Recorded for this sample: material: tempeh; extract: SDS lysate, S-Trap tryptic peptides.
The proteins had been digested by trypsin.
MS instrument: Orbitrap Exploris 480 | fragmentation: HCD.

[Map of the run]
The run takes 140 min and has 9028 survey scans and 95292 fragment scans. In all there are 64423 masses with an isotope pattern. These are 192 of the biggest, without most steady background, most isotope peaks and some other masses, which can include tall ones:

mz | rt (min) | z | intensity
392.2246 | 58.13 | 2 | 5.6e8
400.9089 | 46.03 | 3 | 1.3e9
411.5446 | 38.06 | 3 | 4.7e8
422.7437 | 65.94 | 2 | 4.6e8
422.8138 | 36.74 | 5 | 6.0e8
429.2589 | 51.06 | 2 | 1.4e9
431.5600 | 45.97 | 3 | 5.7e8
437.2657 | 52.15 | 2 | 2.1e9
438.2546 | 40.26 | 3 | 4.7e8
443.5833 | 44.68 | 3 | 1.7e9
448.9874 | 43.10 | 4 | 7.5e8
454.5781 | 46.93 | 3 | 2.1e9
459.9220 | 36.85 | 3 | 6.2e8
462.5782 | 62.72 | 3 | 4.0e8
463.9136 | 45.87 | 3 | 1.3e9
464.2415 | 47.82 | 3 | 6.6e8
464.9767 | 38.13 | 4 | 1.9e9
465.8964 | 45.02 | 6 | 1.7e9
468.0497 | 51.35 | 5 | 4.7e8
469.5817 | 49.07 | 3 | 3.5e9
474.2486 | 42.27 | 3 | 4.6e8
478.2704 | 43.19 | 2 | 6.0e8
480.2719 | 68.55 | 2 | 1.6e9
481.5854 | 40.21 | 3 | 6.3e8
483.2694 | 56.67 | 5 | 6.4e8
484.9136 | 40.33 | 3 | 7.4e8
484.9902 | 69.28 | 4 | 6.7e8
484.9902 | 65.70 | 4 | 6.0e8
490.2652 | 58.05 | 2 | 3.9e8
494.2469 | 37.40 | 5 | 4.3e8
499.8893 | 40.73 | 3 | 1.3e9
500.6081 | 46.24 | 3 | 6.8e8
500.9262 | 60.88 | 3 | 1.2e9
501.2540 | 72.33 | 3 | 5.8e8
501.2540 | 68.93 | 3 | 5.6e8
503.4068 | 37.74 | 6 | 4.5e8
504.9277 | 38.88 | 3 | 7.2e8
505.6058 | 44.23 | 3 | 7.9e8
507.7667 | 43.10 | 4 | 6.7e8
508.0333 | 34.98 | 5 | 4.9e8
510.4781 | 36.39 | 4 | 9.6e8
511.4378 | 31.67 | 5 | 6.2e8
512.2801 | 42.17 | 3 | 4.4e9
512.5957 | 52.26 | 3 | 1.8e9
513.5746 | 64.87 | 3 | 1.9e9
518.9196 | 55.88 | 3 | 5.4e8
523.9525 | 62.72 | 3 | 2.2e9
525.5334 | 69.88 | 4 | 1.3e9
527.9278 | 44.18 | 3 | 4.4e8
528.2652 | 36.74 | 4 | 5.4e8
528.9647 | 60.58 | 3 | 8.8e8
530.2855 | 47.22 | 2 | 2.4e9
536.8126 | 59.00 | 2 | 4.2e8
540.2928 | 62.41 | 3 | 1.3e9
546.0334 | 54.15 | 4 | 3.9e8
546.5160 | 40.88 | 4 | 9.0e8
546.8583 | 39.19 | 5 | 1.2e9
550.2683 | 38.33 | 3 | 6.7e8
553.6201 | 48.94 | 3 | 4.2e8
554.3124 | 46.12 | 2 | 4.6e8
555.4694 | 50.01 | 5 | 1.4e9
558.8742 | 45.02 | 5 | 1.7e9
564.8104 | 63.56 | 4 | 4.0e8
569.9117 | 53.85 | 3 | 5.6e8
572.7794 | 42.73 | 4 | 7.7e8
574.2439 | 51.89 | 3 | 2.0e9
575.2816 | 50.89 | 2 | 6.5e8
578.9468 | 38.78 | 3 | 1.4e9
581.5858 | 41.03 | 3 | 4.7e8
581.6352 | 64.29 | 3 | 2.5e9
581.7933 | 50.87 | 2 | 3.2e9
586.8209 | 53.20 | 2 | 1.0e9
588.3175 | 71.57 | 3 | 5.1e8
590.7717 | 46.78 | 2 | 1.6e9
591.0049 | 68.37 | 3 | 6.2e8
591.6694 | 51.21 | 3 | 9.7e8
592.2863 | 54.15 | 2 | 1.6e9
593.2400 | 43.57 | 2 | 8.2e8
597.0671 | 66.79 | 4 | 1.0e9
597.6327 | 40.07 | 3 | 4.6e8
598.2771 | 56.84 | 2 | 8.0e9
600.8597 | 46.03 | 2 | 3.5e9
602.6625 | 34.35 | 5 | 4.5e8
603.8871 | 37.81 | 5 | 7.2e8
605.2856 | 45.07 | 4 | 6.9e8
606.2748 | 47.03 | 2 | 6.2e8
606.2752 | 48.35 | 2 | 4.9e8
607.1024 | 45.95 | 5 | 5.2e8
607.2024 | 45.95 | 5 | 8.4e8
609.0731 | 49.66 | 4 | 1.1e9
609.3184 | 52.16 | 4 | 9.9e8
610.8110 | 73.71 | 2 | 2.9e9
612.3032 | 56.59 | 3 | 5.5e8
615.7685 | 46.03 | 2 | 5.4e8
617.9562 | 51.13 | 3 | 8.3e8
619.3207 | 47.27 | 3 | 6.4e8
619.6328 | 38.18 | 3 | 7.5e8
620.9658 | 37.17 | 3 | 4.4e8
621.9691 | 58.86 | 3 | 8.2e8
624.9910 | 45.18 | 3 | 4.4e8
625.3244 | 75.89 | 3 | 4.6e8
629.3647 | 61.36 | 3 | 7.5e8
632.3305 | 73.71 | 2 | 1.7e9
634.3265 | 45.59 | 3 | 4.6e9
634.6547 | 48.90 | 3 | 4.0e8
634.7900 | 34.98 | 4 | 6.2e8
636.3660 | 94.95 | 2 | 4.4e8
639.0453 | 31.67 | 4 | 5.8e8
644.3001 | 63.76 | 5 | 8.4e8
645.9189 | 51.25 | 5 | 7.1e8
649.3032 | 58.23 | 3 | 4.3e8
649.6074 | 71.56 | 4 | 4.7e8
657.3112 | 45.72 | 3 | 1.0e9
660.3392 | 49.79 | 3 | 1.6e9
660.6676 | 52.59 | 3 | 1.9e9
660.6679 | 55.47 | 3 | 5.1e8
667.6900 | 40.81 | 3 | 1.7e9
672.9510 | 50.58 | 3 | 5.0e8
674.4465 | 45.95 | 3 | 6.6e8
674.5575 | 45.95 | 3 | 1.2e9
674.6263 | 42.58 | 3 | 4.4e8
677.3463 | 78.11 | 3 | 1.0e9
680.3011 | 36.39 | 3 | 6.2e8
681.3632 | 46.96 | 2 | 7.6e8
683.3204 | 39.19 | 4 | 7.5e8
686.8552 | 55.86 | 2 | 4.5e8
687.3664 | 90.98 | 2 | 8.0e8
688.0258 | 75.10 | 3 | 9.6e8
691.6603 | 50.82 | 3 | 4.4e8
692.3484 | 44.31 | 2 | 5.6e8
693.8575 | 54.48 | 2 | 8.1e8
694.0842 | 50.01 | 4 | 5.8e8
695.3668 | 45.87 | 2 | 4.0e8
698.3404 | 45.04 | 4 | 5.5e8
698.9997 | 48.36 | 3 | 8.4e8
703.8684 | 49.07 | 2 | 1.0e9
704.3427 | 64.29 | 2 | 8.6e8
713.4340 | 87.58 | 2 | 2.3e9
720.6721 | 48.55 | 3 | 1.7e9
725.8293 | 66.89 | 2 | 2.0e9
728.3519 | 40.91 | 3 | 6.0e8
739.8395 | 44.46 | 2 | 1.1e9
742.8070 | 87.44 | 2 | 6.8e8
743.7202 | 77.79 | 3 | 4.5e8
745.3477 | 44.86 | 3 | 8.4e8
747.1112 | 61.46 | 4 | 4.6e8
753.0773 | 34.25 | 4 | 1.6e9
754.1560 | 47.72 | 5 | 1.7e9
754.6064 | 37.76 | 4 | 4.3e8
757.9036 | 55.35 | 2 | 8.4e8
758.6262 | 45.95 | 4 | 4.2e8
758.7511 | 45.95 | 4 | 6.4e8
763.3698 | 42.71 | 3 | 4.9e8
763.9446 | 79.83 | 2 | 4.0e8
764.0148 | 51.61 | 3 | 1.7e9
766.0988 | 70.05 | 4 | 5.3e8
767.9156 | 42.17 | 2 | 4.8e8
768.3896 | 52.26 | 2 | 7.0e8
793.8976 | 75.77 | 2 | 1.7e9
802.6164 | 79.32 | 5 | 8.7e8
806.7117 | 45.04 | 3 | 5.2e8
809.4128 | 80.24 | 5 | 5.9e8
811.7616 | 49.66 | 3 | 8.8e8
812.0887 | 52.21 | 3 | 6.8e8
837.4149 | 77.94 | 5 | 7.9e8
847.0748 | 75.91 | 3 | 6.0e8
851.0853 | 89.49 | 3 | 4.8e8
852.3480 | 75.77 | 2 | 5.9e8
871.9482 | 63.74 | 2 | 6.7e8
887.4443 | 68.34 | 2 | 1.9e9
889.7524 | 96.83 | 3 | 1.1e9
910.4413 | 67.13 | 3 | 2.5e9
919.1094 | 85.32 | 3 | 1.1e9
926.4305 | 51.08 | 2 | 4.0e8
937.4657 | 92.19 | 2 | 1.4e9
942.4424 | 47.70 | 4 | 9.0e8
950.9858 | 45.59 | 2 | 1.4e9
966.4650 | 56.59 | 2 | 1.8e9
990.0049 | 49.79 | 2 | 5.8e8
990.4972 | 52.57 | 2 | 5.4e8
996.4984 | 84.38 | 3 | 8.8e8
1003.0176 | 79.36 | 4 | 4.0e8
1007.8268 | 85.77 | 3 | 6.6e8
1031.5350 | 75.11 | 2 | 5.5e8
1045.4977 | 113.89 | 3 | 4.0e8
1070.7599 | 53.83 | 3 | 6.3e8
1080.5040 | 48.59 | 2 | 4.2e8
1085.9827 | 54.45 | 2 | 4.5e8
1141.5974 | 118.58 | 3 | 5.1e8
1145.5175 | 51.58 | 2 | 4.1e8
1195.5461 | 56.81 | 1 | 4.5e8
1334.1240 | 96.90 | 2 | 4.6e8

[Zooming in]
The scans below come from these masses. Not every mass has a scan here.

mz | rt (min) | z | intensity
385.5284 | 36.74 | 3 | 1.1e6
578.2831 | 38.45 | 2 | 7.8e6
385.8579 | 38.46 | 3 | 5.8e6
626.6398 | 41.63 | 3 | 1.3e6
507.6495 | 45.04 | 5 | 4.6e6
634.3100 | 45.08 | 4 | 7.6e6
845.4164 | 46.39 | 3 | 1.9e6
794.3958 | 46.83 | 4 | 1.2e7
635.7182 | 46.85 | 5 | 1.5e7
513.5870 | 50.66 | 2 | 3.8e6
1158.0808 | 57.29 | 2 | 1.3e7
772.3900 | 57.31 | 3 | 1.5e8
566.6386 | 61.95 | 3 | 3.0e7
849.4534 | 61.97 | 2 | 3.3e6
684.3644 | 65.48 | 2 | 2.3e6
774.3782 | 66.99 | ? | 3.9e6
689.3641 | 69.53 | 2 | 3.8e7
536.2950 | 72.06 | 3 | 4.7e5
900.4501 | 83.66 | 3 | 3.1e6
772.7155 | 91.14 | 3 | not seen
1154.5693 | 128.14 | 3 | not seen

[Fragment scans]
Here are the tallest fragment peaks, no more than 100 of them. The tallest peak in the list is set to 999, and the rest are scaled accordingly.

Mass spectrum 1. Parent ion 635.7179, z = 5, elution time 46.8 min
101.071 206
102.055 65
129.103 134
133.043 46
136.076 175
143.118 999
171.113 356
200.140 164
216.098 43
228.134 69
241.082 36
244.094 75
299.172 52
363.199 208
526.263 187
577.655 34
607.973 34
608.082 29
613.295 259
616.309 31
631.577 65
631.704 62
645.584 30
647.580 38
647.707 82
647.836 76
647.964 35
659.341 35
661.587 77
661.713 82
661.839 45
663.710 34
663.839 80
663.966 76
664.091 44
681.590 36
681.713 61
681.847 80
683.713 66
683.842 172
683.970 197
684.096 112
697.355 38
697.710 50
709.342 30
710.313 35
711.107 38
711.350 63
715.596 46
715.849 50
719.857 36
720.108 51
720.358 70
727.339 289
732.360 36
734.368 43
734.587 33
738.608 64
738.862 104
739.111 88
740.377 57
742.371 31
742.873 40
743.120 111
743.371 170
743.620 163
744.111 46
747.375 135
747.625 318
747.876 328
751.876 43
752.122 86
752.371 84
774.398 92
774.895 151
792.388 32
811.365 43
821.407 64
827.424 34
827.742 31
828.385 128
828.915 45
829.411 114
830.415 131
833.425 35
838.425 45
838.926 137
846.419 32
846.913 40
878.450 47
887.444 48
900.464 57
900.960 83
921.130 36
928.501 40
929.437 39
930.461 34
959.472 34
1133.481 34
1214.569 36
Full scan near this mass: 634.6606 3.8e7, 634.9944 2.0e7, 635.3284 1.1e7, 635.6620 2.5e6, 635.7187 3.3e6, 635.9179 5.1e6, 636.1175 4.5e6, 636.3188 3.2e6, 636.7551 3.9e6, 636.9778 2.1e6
Candidate: AVQDTYENAKEAVVGKKEPSTTTNSYSTR, fairly confident
Annotation: a2 143.118; b2 171.113; y6 727.339; y5 613.295; y3 363.199; imm Q 101.071; y4 526.263; imm Y 136.076; y7 828.385; imm E 102.055; b3 299.172; y24³⁺ 887.444; y16²⁺ 878.450; y15²⁺ 828.915; y7-NH3 811.365; y8 929.437; y11 1214.569; y25³⁺ 921.130; y6-NH3 710.313; y26³⁺ 959.472

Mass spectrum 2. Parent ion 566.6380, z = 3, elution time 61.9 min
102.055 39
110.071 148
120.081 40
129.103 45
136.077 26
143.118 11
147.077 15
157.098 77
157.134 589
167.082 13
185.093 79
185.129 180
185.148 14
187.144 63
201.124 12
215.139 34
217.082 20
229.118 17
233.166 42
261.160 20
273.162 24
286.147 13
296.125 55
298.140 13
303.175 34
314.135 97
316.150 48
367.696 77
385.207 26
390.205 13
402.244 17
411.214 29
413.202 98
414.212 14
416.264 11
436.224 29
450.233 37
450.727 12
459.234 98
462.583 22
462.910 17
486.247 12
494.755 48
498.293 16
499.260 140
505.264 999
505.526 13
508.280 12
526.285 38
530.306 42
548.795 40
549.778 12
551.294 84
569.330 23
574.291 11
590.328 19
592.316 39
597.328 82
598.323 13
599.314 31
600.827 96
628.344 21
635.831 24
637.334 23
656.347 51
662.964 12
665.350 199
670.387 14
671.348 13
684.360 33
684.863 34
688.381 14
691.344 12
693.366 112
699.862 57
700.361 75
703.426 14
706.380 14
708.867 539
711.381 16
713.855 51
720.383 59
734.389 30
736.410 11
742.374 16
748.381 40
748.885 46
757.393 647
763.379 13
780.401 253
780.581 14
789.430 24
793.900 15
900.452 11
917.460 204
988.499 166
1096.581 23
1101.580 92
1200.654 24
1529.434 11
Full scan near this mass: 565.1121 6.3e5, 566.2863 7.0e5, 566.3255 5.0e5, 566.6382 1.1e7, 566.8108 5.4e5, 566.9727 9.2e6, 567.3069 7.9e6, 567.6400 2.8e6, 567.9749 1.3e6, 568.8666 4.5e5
Candidate: AIPSEVLAHSYNLRQ, confident
Annotation: y13³⁺ 505.264; y13²⁺ 757.393; a2 157.134; y12²⁺ 708.867; y6 780.401; y7 917.460; y11²⁺ 665.350; b2 185.129; y8 988.499; imm H 110.071; y5 693.366; internal-PSEV 413.202; y7²⁺ 459.234; internal-PSE 314.135; y10²⁺ 600.827; y9 1101.580; y9²⁺ 551.294; b6 597.328; internal-PS 185.093; internal-PS-CO 157.098; y12-NH3²⁺ 700.361; y12-H2O²⁺ 699.862; internal-PSE-H2O 296.125; y11-H2O²⁺ 656.347; y8²⁺ 494.755; internal-SEV 316.150; y13-NH3²⁺ 748.885; y4 530.306; y13-H2O²⁺ 748.381; imm E 102.055; y10-NH3²⁺ 592.316; internal-PSEVL 526.285; y7-H2O²⁺ 450.233; y2 303.175; imm Y 136.077; y10 1200.654; a6 569.330; internal-SE 217.082; internal-EV 229.118; y1 147.077; internal-SEV-H2O 298.140; internal-PS-H2O 167.082; y6-NH3 763.379; internal-EV-CO 201.124; y3 416.264

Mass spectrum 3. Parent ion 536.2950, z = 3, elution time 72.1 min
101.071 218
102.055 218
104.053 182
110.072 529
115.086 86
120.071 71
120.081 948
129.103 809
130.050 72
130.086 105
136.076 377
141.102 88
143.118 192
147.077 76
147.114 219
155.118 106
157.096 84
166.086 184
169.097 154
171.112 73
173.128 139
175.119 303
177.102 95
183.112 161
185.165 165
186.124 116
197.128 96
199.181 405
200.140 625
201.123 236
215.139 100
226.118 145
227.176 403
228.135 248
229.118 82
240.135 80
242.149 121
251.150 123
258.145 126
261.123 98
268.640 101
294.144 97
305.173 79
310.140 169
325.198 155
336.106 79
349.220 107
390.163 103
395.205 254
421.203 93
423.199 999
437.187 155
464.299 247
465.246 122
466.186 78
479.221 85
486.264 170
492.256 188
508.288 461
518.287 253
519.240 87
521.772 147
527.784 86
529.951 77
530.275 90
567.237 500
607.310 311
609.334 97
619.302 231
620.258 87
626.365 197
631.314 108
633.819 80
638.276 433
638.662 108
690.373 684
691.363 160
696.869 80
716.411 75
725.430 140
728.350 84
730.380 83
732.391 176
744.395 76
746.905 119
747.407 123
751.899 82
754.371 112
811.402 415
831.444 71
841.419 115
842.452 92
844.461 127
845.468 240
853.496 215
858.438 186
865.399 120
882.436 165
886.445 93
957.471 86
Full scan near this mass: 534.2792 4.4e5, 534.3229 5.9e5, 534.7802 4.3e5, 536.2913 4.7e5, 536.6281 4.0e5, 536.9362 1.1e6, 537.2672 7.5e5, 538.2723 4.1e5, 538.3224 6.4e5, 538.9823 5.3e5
Candidate: NLIREVAGFAPYEK, confident
Annotation: imm F 120.081; y1-H2O 129.103; y12²⁺ 690.373; a2 200.140; y7 811.402; imm Y 136.076; y5 607.310; b2 228.135; y1 147.114; imm E 102.055; b8 853.496; b5 626.365; y8 882.436; b6 725.430; y2-H2O 258.145; y13²⁺ 13C 747.407; y8-NH3 865.399; y13²⁺ 746.905; y6 754.371; y1-NH3 130.086; y4²⁺ 268.640; b5-NH3 609.334; y3-H2O 421.203; y4-NH3 519.240; b10-NH3²⁺ 527.784; y11²⁺ 633.819; b5-NH3²⁺ 305.173
Apparently also in the isolation window: MEKELINLATMC(cam)R/3 at m/z 536.94, with y1 175.119; y4 567.237; b5 631.314; y5 638.276; b6 744.395; b7 858.438

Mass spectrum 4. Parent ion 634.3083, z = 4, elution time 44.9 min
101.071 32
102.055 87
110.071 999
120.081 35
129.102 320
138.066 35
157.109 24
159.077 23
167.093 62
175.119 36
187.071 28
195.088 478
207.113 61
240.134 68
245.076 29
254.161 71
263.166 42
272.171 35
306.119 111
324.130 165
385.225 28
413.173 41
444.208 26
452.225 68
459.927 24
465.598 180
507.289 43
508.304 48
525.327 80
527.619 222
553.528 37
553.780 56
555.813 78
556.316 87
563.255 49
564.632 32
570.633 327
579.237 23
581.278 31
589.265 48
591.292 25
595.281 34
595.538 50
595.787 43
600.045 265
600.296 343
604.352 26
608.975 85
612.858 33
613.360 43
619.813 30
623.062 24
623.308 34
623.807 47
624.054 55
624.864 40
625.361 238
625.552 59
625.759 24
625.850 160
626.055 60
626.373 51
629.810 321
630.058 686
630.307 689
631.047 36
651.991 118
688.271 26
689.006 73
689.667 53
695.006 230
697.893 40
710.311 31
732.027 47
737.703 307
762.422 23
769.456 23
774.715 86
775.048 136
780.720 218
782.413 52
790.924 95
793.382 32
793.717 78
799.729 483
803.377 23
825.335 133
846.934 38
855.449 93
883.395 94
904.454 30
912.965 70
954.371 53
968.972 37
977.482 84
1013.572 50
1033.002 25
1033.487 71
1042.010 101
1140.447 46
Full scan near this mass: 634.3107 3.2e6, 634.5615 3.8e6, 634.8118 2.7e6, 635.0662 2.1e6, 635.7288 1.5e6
Candidate: HGEKEEDEGEQPRPFPFPRPR, confident
Annotation: imm H 110.071; parent-NH3⁴⁺ 13C 630.307; parent-NH3⁴⁺ 630.058; y20³⁺ 799.729; b2 195.088; y20⁴⁺ 13C 600.296; y14³⁺ 570.633; parent-H2O⁴⁺ 629.810; y18³⁺ 737.703; y20⁴⁺ 600.045; y10-NH3²⁺ 625.361; y17³⁺ 695.006; y13³⁺ 527.619; y19³⁺ 780.720; y11³⁺ 465.598; b3 324.130; b7 825.335; y16³⁺ 651.991; b3-H2O 306.119; y17²⁺ 1042.010; y13²⁺ 790.924; b15²⁺ 883.395; y14²⁺ 855.449; imm E 102.055; y15³⁺ 608.975; y16²⁺ 977.482; y4 525.327; y17-NH3²⁺ 1033.487; y2-H2O 254.161; y15²⁺ 912.965; b4 452.225; a2 167.093; y18⁴⁺ 13C 553.780; b8 954.371; y13-NH3²⁺ 782.413; y8 1013.572; b5-H2O 563.255; y4-NH3 508.304; b15³⁺ 589.265; b10 1140.447; y8²⁺ 507.289; y4²⁺ 263.166; b7²⁺ 413.173; y11²⁺ 697.893; y14-NH3²⁺ 846.934; y18⁴⁺ 553.528; y16-NH3²⁺ 968.972; y1 175.119; y2 272.171; imm F 120.081; imm Q 101.071; b6 710.311; y15-NH3²⁺ 904.454; internal-ED 245.076; y6²⁺ 385.225; internal-GE 187.071; internal-GEKE 444.208; y17-H2O²⁺ 1033.002; y1-H2O 157.109; b11-H2O²⁺ 625.759; internal-GE-CO 159.077; y12²⁺ 762.422; y6 769.456

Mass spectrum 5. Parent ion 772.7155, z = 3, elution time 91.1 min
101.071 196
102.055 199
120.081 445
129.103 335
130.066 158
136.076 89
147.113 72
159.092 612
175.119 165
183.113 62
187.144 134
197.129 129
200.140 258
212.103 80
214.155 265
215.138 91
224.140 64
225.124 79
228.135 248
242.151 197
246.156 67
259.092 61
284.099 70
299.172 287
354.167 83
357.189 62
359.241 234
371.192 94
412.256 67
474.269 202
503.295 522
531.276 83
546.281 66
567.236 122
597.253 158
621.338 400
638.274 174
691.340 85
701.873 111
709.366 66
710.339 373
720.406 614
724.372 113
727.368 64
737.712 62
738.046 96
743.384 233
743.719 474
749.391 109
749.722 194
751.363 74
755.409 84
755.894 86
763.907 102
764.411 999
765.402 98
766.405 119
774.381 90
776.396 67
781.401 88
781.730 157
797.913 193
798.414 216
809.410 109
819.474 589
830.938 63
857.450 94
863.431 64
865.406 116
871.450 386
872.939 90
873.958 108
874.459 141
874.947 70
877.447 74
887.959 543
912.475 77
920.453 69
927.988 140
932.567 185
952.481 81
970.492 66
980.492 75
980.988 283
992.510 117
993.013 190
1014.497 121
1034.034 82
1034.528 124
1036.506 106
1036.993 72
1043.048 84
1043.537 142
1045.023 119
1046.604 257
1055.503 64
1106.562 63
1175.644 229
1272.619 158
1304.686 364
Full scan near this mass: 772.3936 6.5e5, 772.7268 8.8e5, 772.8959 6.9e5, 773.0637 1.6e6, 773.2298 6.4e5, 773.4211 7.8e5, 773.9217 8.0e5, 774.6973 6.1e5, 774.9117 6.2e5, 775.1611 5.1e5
Candidate: NLQGEN(deam)EEEDSGAIVTVKGGLR, doubtful
Annotation: y17²⁺ 887.959; y19²⁺ 980.988; a2 200.140; b2 228.135; imm E 102.055; imm Q 101.071; y1 175.119; y20²⁺ 1045.023; y20-NH3²⁺ 1036.506; y18²⁺ 952.481

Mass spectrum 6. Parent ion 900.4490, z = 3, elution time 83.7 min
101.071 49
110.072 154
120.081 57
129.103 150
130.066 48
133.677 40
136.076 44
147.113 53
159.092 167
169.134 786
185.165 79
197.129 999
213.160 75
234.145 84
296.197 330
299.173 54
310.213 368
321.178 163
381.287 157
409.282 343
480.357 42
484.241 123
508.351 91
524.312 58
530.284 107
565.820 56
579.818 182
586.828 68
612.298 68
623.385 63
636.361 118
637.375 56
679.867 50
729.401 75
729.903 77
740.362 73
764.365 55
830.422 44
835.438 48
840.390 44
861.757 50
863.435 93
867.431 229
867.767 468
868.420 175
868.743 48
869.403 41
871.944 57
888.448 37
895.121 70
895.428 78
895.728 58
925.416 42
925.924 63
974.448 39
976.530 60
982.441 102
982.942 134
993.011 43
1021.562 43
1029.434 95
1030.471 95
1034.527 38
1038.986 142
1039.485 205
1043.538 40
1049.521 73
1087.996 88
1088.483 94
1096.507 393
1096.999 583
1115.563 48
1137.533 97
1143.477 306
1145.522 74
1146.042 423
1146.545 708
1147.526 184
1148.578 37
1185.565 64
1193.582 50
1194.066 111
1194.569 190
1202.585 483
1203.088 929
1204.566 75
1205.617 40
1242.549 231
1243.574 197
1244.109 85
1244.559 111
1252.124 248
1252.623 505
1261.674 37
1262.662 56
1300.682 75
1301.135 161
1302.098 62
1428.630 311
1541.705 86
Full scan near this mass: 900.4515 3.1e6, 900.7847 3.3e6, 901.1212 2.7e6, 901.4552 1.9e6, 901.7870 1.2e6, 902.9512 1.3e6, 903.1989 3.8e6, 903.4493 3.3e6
Candidate: VPVLVDLNGNHLWVNC(cam)EQQYSSK, confident
Annotation: b2 197.129; y20²⁺ 13C 1203.088; a2 169.134; y19²⁺ 13C 1146.545; y20²⁺ 1202.585; y22³⁺ 13C 867.767; y19²⁺ 1146.042; y18²⁺ 1096.507; internal-PVL 310.213; b4 409.282; b3 296.197; y11 1428.630; y9 1143.477; y10 1242.549; y22³⁺ 867.431; y17²⁺ 13C 1039.485; y20-NH3²⁺ 13C 1194.569; b11²⁺ 579.818; imm W 159.092; y3 321.178; a4 381.287; imm H 110.072; y1-H2O 129.103; y17²⁺ 1038.986; y16²⁺ 13C 982.942; y4 484.241; b12²⁺ 636.361; y20-NH3²⁺ 1194.066; y16²⁺ 982.441; y17-NH3²⁺ 1030.471; y8 1029.434; b5 508.351; y12 1541.705; y2 234.145; internal-VL-CO 185.165; b13²⁺ 13C 729.903; b13²⁺ 729.401; internal-VL 213.160; y6 740.362; y5 612.298; y15²⁺ 13C 925.924; internal-PVLVD 524.312; y1 147.113; imm Q 101.071; imm Y 136.076; b10 1021.562; a5 480.357; y15²⁺ 925.416; y7 869.403

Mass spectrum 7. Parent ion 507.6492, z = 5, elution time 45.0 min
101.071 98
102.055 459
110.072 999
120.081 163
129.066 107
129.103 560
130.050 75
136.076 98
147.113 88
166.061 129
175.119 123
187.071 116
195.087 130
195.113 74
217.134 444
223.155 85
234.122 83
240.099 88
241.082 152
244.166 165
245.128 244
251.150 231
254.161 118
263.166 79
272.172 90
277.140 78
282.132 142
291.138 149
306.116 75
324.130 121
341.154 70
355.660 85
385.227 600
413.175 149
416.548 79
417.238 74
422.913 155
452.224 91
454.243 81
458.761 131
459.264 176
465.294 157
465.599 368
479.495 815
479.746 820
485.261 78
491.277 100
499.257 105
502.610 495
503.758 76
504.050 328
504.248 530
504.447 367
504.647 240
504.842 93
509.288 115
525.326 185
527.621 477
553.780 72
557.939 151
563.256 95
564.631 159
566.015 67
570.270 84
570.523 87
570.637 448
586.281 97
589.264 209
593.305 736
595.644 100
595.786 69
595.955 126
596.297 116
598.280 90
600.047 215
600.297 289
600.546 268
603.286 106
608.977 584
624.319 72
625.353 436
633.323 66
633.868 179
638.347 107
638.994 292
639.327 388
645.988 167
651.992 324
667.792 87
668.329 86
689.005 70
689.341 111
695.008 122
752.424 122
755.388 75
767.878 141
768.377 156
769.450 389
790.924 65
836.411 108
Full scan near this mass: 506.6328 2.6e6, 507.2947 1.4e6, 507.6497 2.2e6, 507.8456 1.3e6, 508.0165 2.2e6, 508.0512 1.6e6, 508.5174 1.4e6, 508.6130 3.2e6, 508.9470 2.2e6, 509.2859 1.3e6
The same neutral mass as scan 4, in a different charge state and at about the same time. The peaks in common include that scan's y6²⁺, y11³⁺, y13²⁺, y13³⁺, y14³⁺, y15³⁺, y16³⁺ and y17³⁺.
Candidate: HGEKEEDEGEQPRPFPFPRPR, confident
Annotation: imm H 110.072; y6²⁺ 385.227; y15³⁺ 608.977; parent-NH3⁵⁺ 504.248; y13³⁺ 527.621; imm E 102.055; y14³⁺ 570.637; internal-PF-CO 217.134; y10-NH3²⁺ 625.353; y6 769.450; y11³⁺ 465.599; parent-NH3⁵⁺ 13C 504.447; parent-H2O⁵⁺ 504.050; y16³⁺ 651.992; internal-PF 245.128; parent-NH3⁵⁺ 13C2 504.647; b15³⁺ 589.264; y4 525.326; y10²⁺ 633.868; imm F 120.081; y10³⁺ 422.913; b5²⁺ 291.138; b7²⁺ 413.175; b5-H2O²⁺ 282.132; y7²⁺ 458.761; b2 195.087; y1 175.119; y17³⁺ 695.008; y6-NH3 752.424; b3 324.130; y2-H2O 254.161; internal-GE 187.071; imm Q 101.071; b5-H2O 563.256; b4 452.224; y2 272.172; b6²⁺ 355.660; y4²⁺ 263.166; b3-H2O 306.116; y13²⁺ 790.924

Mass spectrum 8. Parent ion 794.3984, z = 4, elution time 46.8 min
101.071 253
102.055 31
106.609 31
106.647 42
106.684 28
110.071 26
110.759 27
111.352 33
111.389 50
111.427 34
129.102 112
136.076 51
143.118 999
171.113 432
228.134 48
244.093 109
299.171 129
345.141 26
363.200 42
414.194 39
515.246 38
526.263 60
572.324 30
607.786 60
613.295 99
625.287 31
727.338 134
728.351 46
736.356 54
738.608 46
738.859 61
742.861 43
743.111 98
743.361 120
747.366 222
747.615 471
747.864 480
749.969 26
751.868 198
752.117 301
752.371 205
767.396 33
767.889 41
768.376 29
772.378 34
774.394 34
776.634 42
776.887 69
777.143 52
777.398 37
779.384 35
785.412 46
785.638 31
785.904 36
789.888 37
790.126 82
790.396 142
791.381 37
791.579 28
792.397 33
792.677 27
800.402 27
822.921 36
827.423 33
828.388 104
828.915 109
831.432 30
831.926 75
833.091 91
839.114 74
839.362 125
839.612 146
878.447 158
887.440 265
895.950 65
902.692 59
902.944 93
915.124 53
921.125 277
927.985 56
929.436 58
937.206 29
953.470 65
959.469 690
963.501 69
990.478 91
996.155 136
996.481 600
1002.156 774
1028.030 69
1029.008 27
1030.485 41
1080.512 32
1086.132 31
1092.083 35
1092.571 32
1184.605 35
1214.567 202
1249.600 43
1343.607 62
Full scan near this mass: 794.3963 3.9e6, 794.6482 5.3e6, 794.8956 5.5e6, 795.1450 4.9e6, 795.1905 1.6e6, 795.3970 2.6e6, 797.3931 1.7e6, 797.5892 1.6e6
The same neutral mass as scan 1, at another charge and at about the same time. Shared peaks include that scan's y7, y8, y11, y15²⁺, y16²⁺, y24³⁺, y25³⁺ and y26³⁺.
Candidate: AVQDTYENAKEAVVGKKEPSTTTNSYSTR, confident
Annotation: a2 143.118; y27³⁺ 1002.156; y26³⁺ 959.469; b2 171.113; y27⁴⁺ 13C 752.117; y25³⁺ 921.125; y24³⁺ 887.440; imm Q 101.071; y27⁴⁺ 13C2 752.371; y11 1214.567; y27⁴⁺ 751.868; y16²⁺ 878.447; y6 727.338; b3 299.171; y15²⁺ 828.915; internal-QD 244.093; y7 828.388; y5 613.295; y23³⁺ 833.091; y28⁴⁺ 13C 776.887; y19²⁺ 1028.030; y18²⁺ 963.501; y12 1343.607; y4 526.263; y11²⁺ 607.786; y8 929.436; y17²⁺ 927.985; y13²⁺ 736.356; y28⁴⁺ 13C2 777.143; imm Y 136.076; internal-VQ 228.134; y28⁴⁺ 776.634; y3 363.200; y9 1030.485; b4 414.194; b5 515.246; y28⁴⁺ 13C3 777.398; parent-H2O⁴⁺ 789.888; b15-H2O²⁺ 779.384; y22²⁺ 1184.605; b11²⁺ 625.287; imm E 102.055; y14²⁺ 800.402; internal-QDT 345.141

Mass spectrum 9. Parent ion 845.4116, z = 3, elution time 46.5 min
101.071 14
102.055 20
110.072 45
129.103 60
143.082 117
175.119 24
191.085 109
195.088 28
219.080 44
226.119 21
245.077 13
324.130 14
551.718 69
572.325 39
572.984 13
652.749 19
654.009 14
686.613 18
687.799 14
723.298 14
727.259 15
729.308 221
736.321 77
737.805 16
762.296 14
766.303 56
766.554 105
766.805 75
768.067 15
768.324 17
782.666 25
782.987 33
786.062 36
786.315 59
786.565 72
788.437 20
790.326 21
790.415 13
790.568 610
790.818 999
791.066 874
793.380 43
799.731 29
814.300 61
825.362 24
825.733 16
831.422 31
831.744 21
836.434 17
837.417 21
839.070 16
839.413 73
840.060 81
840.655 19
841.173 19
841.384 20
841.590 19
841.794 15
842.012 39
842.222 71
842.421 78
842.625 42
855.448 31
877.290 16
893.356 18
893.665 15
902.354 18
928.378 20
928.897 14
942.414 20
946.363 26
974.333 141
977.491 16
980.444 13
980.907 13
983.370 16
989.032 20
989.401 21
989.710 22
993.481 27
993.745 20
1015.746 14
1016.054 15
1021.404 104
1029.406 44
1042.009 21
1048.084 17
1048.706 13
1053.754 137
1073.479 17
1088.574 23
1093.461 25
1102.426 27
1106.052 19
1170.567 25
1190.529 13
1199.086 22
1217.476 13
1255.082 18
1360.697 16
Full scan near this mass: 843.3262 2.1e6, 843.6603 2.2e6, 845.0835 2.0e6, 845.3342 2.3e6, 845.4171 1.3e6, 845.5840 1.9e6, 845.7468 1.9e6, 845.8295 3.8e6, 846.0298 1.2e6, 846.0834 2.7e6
The same neutral mass as scan 7, in a different charge state. The peaks in common include that scan's b2, b3 and y1.
Candidate: HGEKEEDEGEQPRPFPFPRPR, leaning
Annotation: parent-H2O³⁺ 839.413; imm H 110.072; y14²⁺ 855.448; y20³⁺ 799.731; b2 195.088; y19²⁺ 1170.567; y1 175.119; y20²⁺ 1199.086; y17²⁺ 1042.009; imm E 102.055; y18²⁺ 1106.052; y16²⁺ 977.491; imm Q 101.071; b3 324.130

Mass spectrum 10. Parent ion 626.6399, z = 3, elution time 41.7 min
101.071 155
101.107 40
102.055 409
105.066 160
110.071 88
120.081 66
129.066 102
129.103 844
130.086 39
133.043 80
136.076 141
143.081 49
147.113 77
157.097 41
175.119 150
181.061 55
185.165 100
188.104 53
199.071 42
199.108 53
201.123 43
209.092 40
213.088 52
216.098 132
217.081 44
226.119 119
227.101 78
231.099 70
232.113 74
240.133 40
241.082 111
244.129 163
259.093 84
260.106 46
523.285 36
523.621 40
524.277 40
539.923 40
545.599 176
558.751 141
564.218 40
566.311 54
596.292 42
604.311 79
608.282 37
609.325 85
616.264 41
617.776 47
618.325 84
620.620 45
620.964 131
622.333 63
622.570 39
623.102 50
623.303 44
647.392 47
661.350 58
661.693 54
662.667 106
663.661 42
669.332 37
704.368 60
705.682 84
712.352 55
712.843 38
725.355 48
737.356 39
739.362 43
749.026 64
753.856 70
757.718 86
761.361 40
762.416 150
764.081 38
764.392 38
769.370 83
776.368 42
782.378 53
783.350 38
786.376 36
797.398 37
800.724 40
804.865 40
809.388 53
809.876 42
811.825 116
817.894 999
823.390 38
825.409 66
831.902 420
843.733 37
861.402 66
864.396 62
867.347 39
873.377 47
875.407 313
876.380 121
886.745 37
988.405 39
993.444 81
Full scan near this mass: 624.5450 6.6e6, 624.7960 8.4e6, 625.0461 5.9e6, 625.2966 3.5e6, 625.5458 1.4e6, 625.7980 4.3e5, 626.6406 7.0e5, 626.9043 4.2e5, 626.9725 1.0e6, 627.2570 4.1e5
Candidate: KDPNSESRSN(deam)DVYLPR, fairly confident
Annotation: y14²⁺ 817.894; imm E 102.055; y15²⁺ 875.407; y14³⁺ 545.599; b2 244.129; y6 762.416; y1 175.119; b10²⁺ 558.751; imm Y 136.076; parent-NH3³⁺ 620.964; b2-H2O 226.119; y13²⁺ 769.370; y10²⁺ 604.311; b2-NH3 227.101; y12²⁺ 712.352; y14-NH3²⁺ 809.388; y5 647.392; b11²⁺ 616.264; a1 101.107

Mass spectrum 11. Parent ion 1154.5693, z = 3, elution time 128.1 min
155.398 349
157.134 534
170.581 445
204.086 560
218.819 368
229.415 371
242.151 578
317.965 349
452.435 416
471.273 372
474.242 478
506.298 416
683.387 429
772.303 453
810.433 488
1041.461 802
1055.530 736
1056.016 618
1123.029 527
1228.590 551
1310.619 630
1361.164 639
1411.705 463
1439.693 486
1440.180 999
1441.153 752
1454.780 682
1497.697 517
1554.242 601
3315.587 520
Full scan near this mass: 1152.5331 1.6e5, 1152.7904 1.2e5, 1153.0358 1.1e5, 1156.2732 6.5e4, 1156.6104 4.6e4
Candidate: AIGIDLGTTYSC(cam)VGVWQNDRVEIIPN(deam)DQGNR, doubtful or AIGIDLGTTYSC(cam)VGVWQN(deam)DRVEIIPNDQGNR, doubtful or AIGIDLGTTYSC(cam)VGVWQ(deam)NDRVEIIPNDQGNR, doubtful
The fragments leave the site open.
Annotation (best match): y25²⁺ 1440.180; y23²⁺ 1361.164; y22²⁺ 1310.619; y18²⁺ 1056.016; y27²⁺ 1554.242; b3 242.151; a2 157.134; y4 474.242; y12 1411.705

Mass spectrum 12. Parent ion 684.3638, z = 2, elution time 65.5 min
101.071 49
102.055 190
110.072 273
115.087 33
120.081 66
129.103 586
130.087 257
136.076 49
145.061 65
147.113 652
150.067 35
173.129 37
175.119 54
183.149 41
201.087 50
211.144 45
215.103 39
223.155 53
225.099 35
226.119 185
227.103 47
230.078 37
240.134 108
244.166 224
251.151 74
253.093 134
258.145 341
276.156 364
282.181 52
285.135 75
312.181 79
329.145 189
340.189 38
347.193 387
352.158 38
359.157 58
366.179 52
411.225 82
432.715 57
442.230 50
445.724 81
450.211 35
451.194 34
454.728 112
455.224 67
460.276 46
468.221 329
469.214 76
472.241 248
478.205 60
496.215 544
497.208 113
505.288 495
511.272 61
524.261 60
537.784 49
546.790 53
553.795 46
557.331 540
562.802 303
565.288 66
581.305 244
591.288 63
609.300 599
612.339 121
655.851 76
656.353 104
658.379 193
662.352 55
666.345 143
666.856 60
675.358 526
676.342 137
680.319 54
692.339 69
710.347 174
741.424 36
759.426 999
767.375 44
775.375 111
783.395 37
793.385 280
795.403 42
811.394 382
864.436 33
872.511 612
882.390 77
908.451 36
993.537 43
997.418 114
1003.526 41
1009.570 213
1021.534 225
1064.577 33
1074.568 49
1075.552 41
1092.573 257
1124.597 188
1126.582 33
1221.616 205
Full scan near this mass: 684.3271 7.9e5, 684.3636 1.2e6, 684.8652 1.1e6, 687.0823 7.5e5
Candidate: GSVDHITTPLAEK, confident
Annotation: y7 759.426; y1 147.113; y8 872.511; b6 609.300; y1-H2O 129.103; b5 496.215; y5 557.331; parent-H2O²⁺ 675.358; y9²⁺ 505.288; y3 347.193; b8 811.394; y2 276.156; y2-H2O 258.145; a5 468.221; y10²⁺ 562.802; b8-H2O 793.385; imm H 110.072; y1-NH3 130.087; b11 1092.573; a6 581.305; b10 1021.534; y9 1009.570; b12 1221.616; y6 658.379; imm E 102.055; y10 1124.597; b3-H2O 226.119; b7 710.347; internal-DH 253.093; y11²⁺ 612.339; b9²⁺ 454.728; y12²⁺ 13C 656.353; internal-PLAE 411.225; b9-H2O²⁺ 445.724; y12²⁺ 655.851; internal-HI 251.151; b7-H2O 692.339; b2 145.061; b6-H2O 591.288; b10²⁺ 511.272; b5-H2O 478.205; b4 359.157; b11²⁺ 546.790; internal-HI-CO 223.155; internal-PLA 282.181; internal-DHI 366.179; internal-AE 201.087; b11-H2O²⁺ 537.784; b11-H2O 1074.568; y4 460.276; y10-H2O²⁺ 553.795; internal-PL 211.144; a10 993.537; b10-H2O 1003.526; internal-PL-CO 183.149; internal-VD 215.103; b9 908.451; internal-DH-CO 225.099; a11 1064.577

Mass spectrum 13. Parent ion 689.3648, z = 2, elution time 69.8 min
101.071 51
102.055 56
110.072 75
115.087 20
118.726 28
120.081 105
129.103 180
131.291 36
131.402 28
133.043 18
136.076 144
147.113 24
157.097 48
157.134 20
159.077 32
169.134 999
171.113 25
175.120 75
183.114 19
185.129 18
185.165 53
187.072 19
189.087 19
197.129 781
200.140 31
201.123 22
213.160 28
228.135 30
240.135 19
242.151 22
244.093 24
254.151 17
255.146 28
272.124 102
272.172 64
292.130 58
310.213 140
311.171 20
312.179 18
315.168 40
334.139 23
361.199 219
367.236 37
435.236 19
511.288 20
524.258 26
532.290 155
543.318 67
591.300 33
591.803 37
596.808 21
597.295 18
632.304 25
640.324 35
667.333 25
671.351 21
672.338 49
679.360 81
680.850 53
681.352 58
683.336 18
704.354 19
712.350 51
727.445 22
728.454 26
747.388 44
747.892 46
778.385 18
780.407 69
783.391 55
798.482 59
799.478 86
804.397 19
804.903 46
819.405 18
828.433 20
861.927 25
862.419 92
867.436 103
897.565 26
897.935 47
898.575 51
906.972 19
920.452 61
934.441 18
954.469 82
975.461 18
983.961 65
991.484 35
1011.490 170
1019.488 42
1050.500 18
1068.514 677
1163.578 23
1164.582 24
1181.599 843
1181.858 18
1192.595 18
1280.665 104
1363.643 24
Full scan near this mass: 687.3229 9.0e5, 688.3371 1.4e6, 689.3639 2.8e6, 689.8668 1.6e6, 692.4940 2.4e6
Candidate: unassigned
Part of the spectrum fits: VGDADDITSSLAHAHVDWR/3 at m/z 689.00, with b2 157.097; y1 175.120; b3 272.124; y2 361.199; y5 712.350; y6 783.391; y7 920.452; y8 991.484

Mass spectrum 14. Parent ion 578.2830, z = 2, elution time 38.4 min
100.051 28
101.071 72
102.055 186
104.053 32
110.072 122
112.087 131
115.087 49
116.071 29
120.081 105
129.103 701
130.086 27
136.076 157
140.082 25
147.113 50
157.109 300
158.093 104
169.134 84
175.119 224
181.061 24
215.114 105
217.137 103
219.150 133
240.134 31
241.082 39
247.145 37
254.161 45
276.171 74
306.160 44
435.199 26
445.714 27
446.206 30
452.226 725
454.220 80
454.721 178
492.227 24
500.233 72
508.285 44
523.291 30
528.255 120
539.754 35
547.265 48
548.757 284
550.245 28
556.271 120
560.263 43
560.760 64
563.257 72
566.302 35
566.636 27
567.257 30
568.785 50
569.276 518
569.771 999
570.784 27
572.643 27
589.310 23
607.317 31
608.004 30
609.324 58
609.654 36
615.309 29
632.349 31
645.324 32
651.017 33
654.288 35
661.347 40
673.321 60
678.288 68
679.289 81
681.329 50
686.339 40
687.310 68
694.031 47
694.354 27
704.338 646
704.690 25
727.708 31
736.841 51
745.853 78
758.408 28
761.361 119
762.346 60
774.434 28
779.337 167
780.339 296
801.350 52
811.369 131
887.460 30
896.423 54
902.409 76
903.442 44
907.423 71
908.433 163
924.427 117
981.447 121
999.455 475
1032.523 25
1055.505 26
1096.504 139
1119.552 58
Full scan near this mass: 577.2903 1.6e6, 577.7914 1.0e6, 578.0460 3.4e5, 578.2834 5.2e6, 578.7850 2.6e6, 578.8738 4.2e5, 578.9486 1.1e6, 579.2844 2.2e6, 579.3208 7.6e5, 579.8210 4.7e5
Candidate: RPTFSN(deam)GYGR, confident
Annotation: parent-NH3²⁺ 569.771; y4 452.226; b6 704.338; parent-H2O²⁺ 569.276; y9 999.455; y1-H2O 157.109; y1 175.119; imm Y 136.076; imm R-NH3 112.087; b9 981.447; b7 761.361; b8 924.427; y2-NH3 215.114; imm F 120.081; y1-NH3 158.093; y8 902.409; y9²⁺ 500.233; b6-NH3 687.310; a8 896.423; y7 801.350; b2 254.161; y6 654.288; y5 567.257; y4-NH3 435.199; b5 589.310

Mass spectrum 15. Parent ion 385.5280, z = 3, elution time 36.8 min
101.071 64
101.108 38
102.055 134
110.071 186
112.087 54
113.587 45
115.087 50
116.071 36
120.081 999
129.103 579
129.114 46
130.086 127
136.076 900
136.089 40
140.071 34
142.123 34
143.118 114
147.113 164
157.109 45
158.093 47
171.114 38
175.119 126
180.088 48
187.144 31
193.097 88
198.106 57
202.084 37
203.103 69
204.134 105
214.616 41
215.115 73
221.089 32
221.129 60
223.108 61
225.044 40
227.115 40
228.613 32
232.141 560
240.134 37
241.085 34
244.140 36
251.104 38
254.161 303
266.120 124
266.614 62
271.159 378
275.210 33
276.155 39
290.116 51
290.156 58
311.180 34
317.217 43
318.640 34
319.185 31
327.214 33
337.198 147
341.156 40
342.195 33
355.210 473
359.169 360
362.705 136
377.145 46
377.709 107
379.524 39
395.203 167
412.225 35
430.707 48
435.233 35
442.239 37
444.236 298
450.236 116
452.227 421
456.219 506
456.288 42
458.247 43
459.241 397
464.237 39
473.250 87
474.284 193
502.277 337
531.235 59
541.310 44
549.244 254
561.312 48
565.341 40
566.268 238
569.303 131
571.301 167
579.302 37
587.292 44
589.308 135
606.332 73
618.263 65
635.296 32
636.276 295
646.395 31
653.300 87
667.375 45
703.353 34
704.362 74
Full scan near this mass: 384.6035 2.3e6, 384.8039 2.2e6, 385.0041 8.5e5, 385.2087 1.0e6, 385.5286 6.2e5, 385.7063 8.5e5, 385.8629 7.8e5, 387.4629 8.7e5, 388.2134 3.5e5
Relative to scan 14, this peptide measures about 0.99 Da lighter. Shared peaks include scan 14's b2, b5, y1 and y4. Moved by the same mass: that scan's b6 to 703.353, y5 to 566.268, y6 to 653.300.
Candidate: RPTFSNGYGR, confident
Annotation: imm F 120.081; imm Y 136.076; y2 232.141; b3 355.210; y4 452.227; b4 502.277; b2 254.161; y6-NH3 636.276; y5-NH3 549.244; y5 566.268; a4 474.284; b5-H2O 571.301; y3 395.203; b3-H2O 337.198; b5 589.308; y1 175.119; y6 653.300; y2-NH3 215.115; y3²⁺ 198.106; imm R-NH3 112.087; a5 561.312; y1-NH3 158.093; a1 129.114; y1-H2O 157.109; parent-H2O³⁺ 379.524; internal-SN 202.084; b6 703.353; y6-NH3²⁺ 318.640; a3 327.214; y6-H2O 635.296

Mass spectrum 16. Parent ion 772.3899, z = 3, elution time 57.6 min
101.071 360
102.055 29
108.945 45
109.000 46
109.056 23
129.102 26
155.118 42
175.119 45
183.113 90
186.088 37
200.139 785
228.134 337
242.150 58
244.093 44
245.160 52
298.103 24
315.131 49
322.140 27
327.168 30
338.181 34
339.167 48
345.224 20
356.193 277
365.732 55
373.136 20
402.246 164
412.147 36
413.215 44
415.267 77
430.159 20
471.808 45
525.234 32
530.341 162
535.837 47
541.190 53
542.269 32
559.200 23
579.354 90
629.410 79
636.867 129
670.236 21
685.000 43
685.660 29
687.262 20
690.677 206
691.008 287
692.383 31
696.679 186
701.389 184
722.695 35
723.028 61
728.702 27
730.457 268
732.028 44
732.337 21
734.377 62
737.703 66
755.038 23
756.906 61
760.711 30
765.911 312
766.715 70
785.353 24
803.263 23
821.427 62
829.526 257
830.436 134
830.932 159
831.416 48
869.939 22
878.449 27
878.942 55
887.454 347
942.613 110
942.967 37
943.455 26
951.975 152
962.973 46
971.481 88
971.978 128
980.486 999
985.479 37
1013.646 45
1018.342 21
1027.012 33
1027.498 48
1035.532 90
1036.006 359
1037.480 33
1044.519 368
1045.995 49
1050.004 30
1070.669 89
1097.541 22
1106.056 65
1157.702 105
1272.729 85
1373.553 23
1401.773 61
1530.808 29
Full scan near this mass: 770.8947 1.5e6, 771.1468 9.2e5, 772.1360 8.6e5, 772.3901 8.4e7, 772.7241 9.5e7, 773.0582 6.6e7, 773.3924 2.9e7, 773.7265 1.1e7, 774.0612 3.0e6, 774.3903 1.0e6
Candidate: NLQGENEEEDSGAIVTVKGGLR, confident
Annotation: y19²⁺ 980.486; a2 200.139; y20²⁺ 1044.519; imm Q 101.071; y20-NH3²⁺ 1036.006; y17²⁺ 887.454; b2 228.134; y15²⁺ 765.911; b3 356.193; y7 730.457; y8 829.526; y20³⁺ 696.679; y14²⁺ 701.389; y4 402.246; y5 530.341; y16²⁺ 13C 830.932; y18²⁺ 951.975; y16²⁺ 830.436; y13²⁺ 636.867; y19-NH3²⁺ 971.978; y9 942.613; y12 1157.702; y12²⁺ 579.354; y11 1070.669; y19-H2O²⁺ 971.481; y13 1272.729; y6 629.410; y8²⁺ 415.267; parent-NH3³⁺ 766.715; y16-H2O²⁺ 821.427; y21³⁺ 734.377; y14 1401.773; y15-H2O²⁺ 756.906; internal-LQ 242.150; y17-NH3²⁺ 878.942; y7²⁺ 365.732; internal-QGE 315.131; b3-NH3 339.167; y11²⁺ 535.837; y9²⁺ 471.808; y10 1013.646; y1 175.119; b4 413.215; internal-EN 244.093; internal-QG 186.088; y18-H2O²⁺ 942.967; b3-H2O 338.181; b5-NH3 525.234; y14-H2O²⁺ 692.383; y15 1530.808; imm E 102.055; y17-H2O²⁺ 878.449; y18-NH3²⁺ 943.455; b13 1373.553; y3 345.224; internal-ENE 373.136; internal-GENE 430.159

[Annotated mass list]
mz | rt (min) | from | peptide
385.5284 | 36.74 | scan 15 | RPTFSNGYGR
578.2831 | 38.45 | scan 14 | RPTFSN(deam)GYGR
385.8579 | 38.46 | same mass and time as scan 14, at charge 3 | RPTFSN(deam)GYGR
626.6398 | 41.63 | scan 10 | KDPNSESRSN(deam)DVYLPR
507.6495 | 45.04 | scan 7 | HGEKEEDEGEQPRPFPFPRPR
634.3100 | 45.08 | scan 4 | HGEKEEDEGEQPRPFPFPRPR
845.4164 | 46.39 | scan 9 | HGEKEEDEGEQPRPFPFPRPR (uncertain)
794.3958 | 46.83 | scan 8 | AVQDTYENAKEAVVGKKEPSTTTNSYSTR
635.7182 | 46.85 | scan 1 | AVQDTYENAKEAVVGKKEPSTTTNSYSTR
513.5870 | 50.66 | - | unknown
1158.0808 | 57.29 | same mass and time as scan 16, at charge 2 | NLQGENEEEDSGAIVTVKGGLR
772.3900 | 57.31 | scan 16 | NLQGENEEEDSGAIVTVKGGLR
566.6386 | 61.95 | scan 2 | AIPSEVLAHSYNLRQ
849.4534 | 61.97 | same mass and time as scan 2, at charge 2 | AIPSEVLAHSYNLRQ
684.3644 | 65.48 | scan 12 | GSVDHITTPLAEK
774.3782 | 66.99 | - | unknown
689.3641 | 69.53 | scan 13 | unknown
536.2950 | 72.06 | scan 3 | NLIREVAGFAPYEK
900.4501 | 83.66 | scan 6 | VPVLVDLNGNHLWVNC(cam)EQQYSSK
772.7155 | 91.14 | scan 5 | NLQGEN(deam)EEEDSGAIVTVKGGLR (only a guess)
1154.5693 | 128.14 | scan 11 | AIGIDLGTTYSC(cam)VGVWQNDRVEIIPN(deam)DQGNR (only a guess)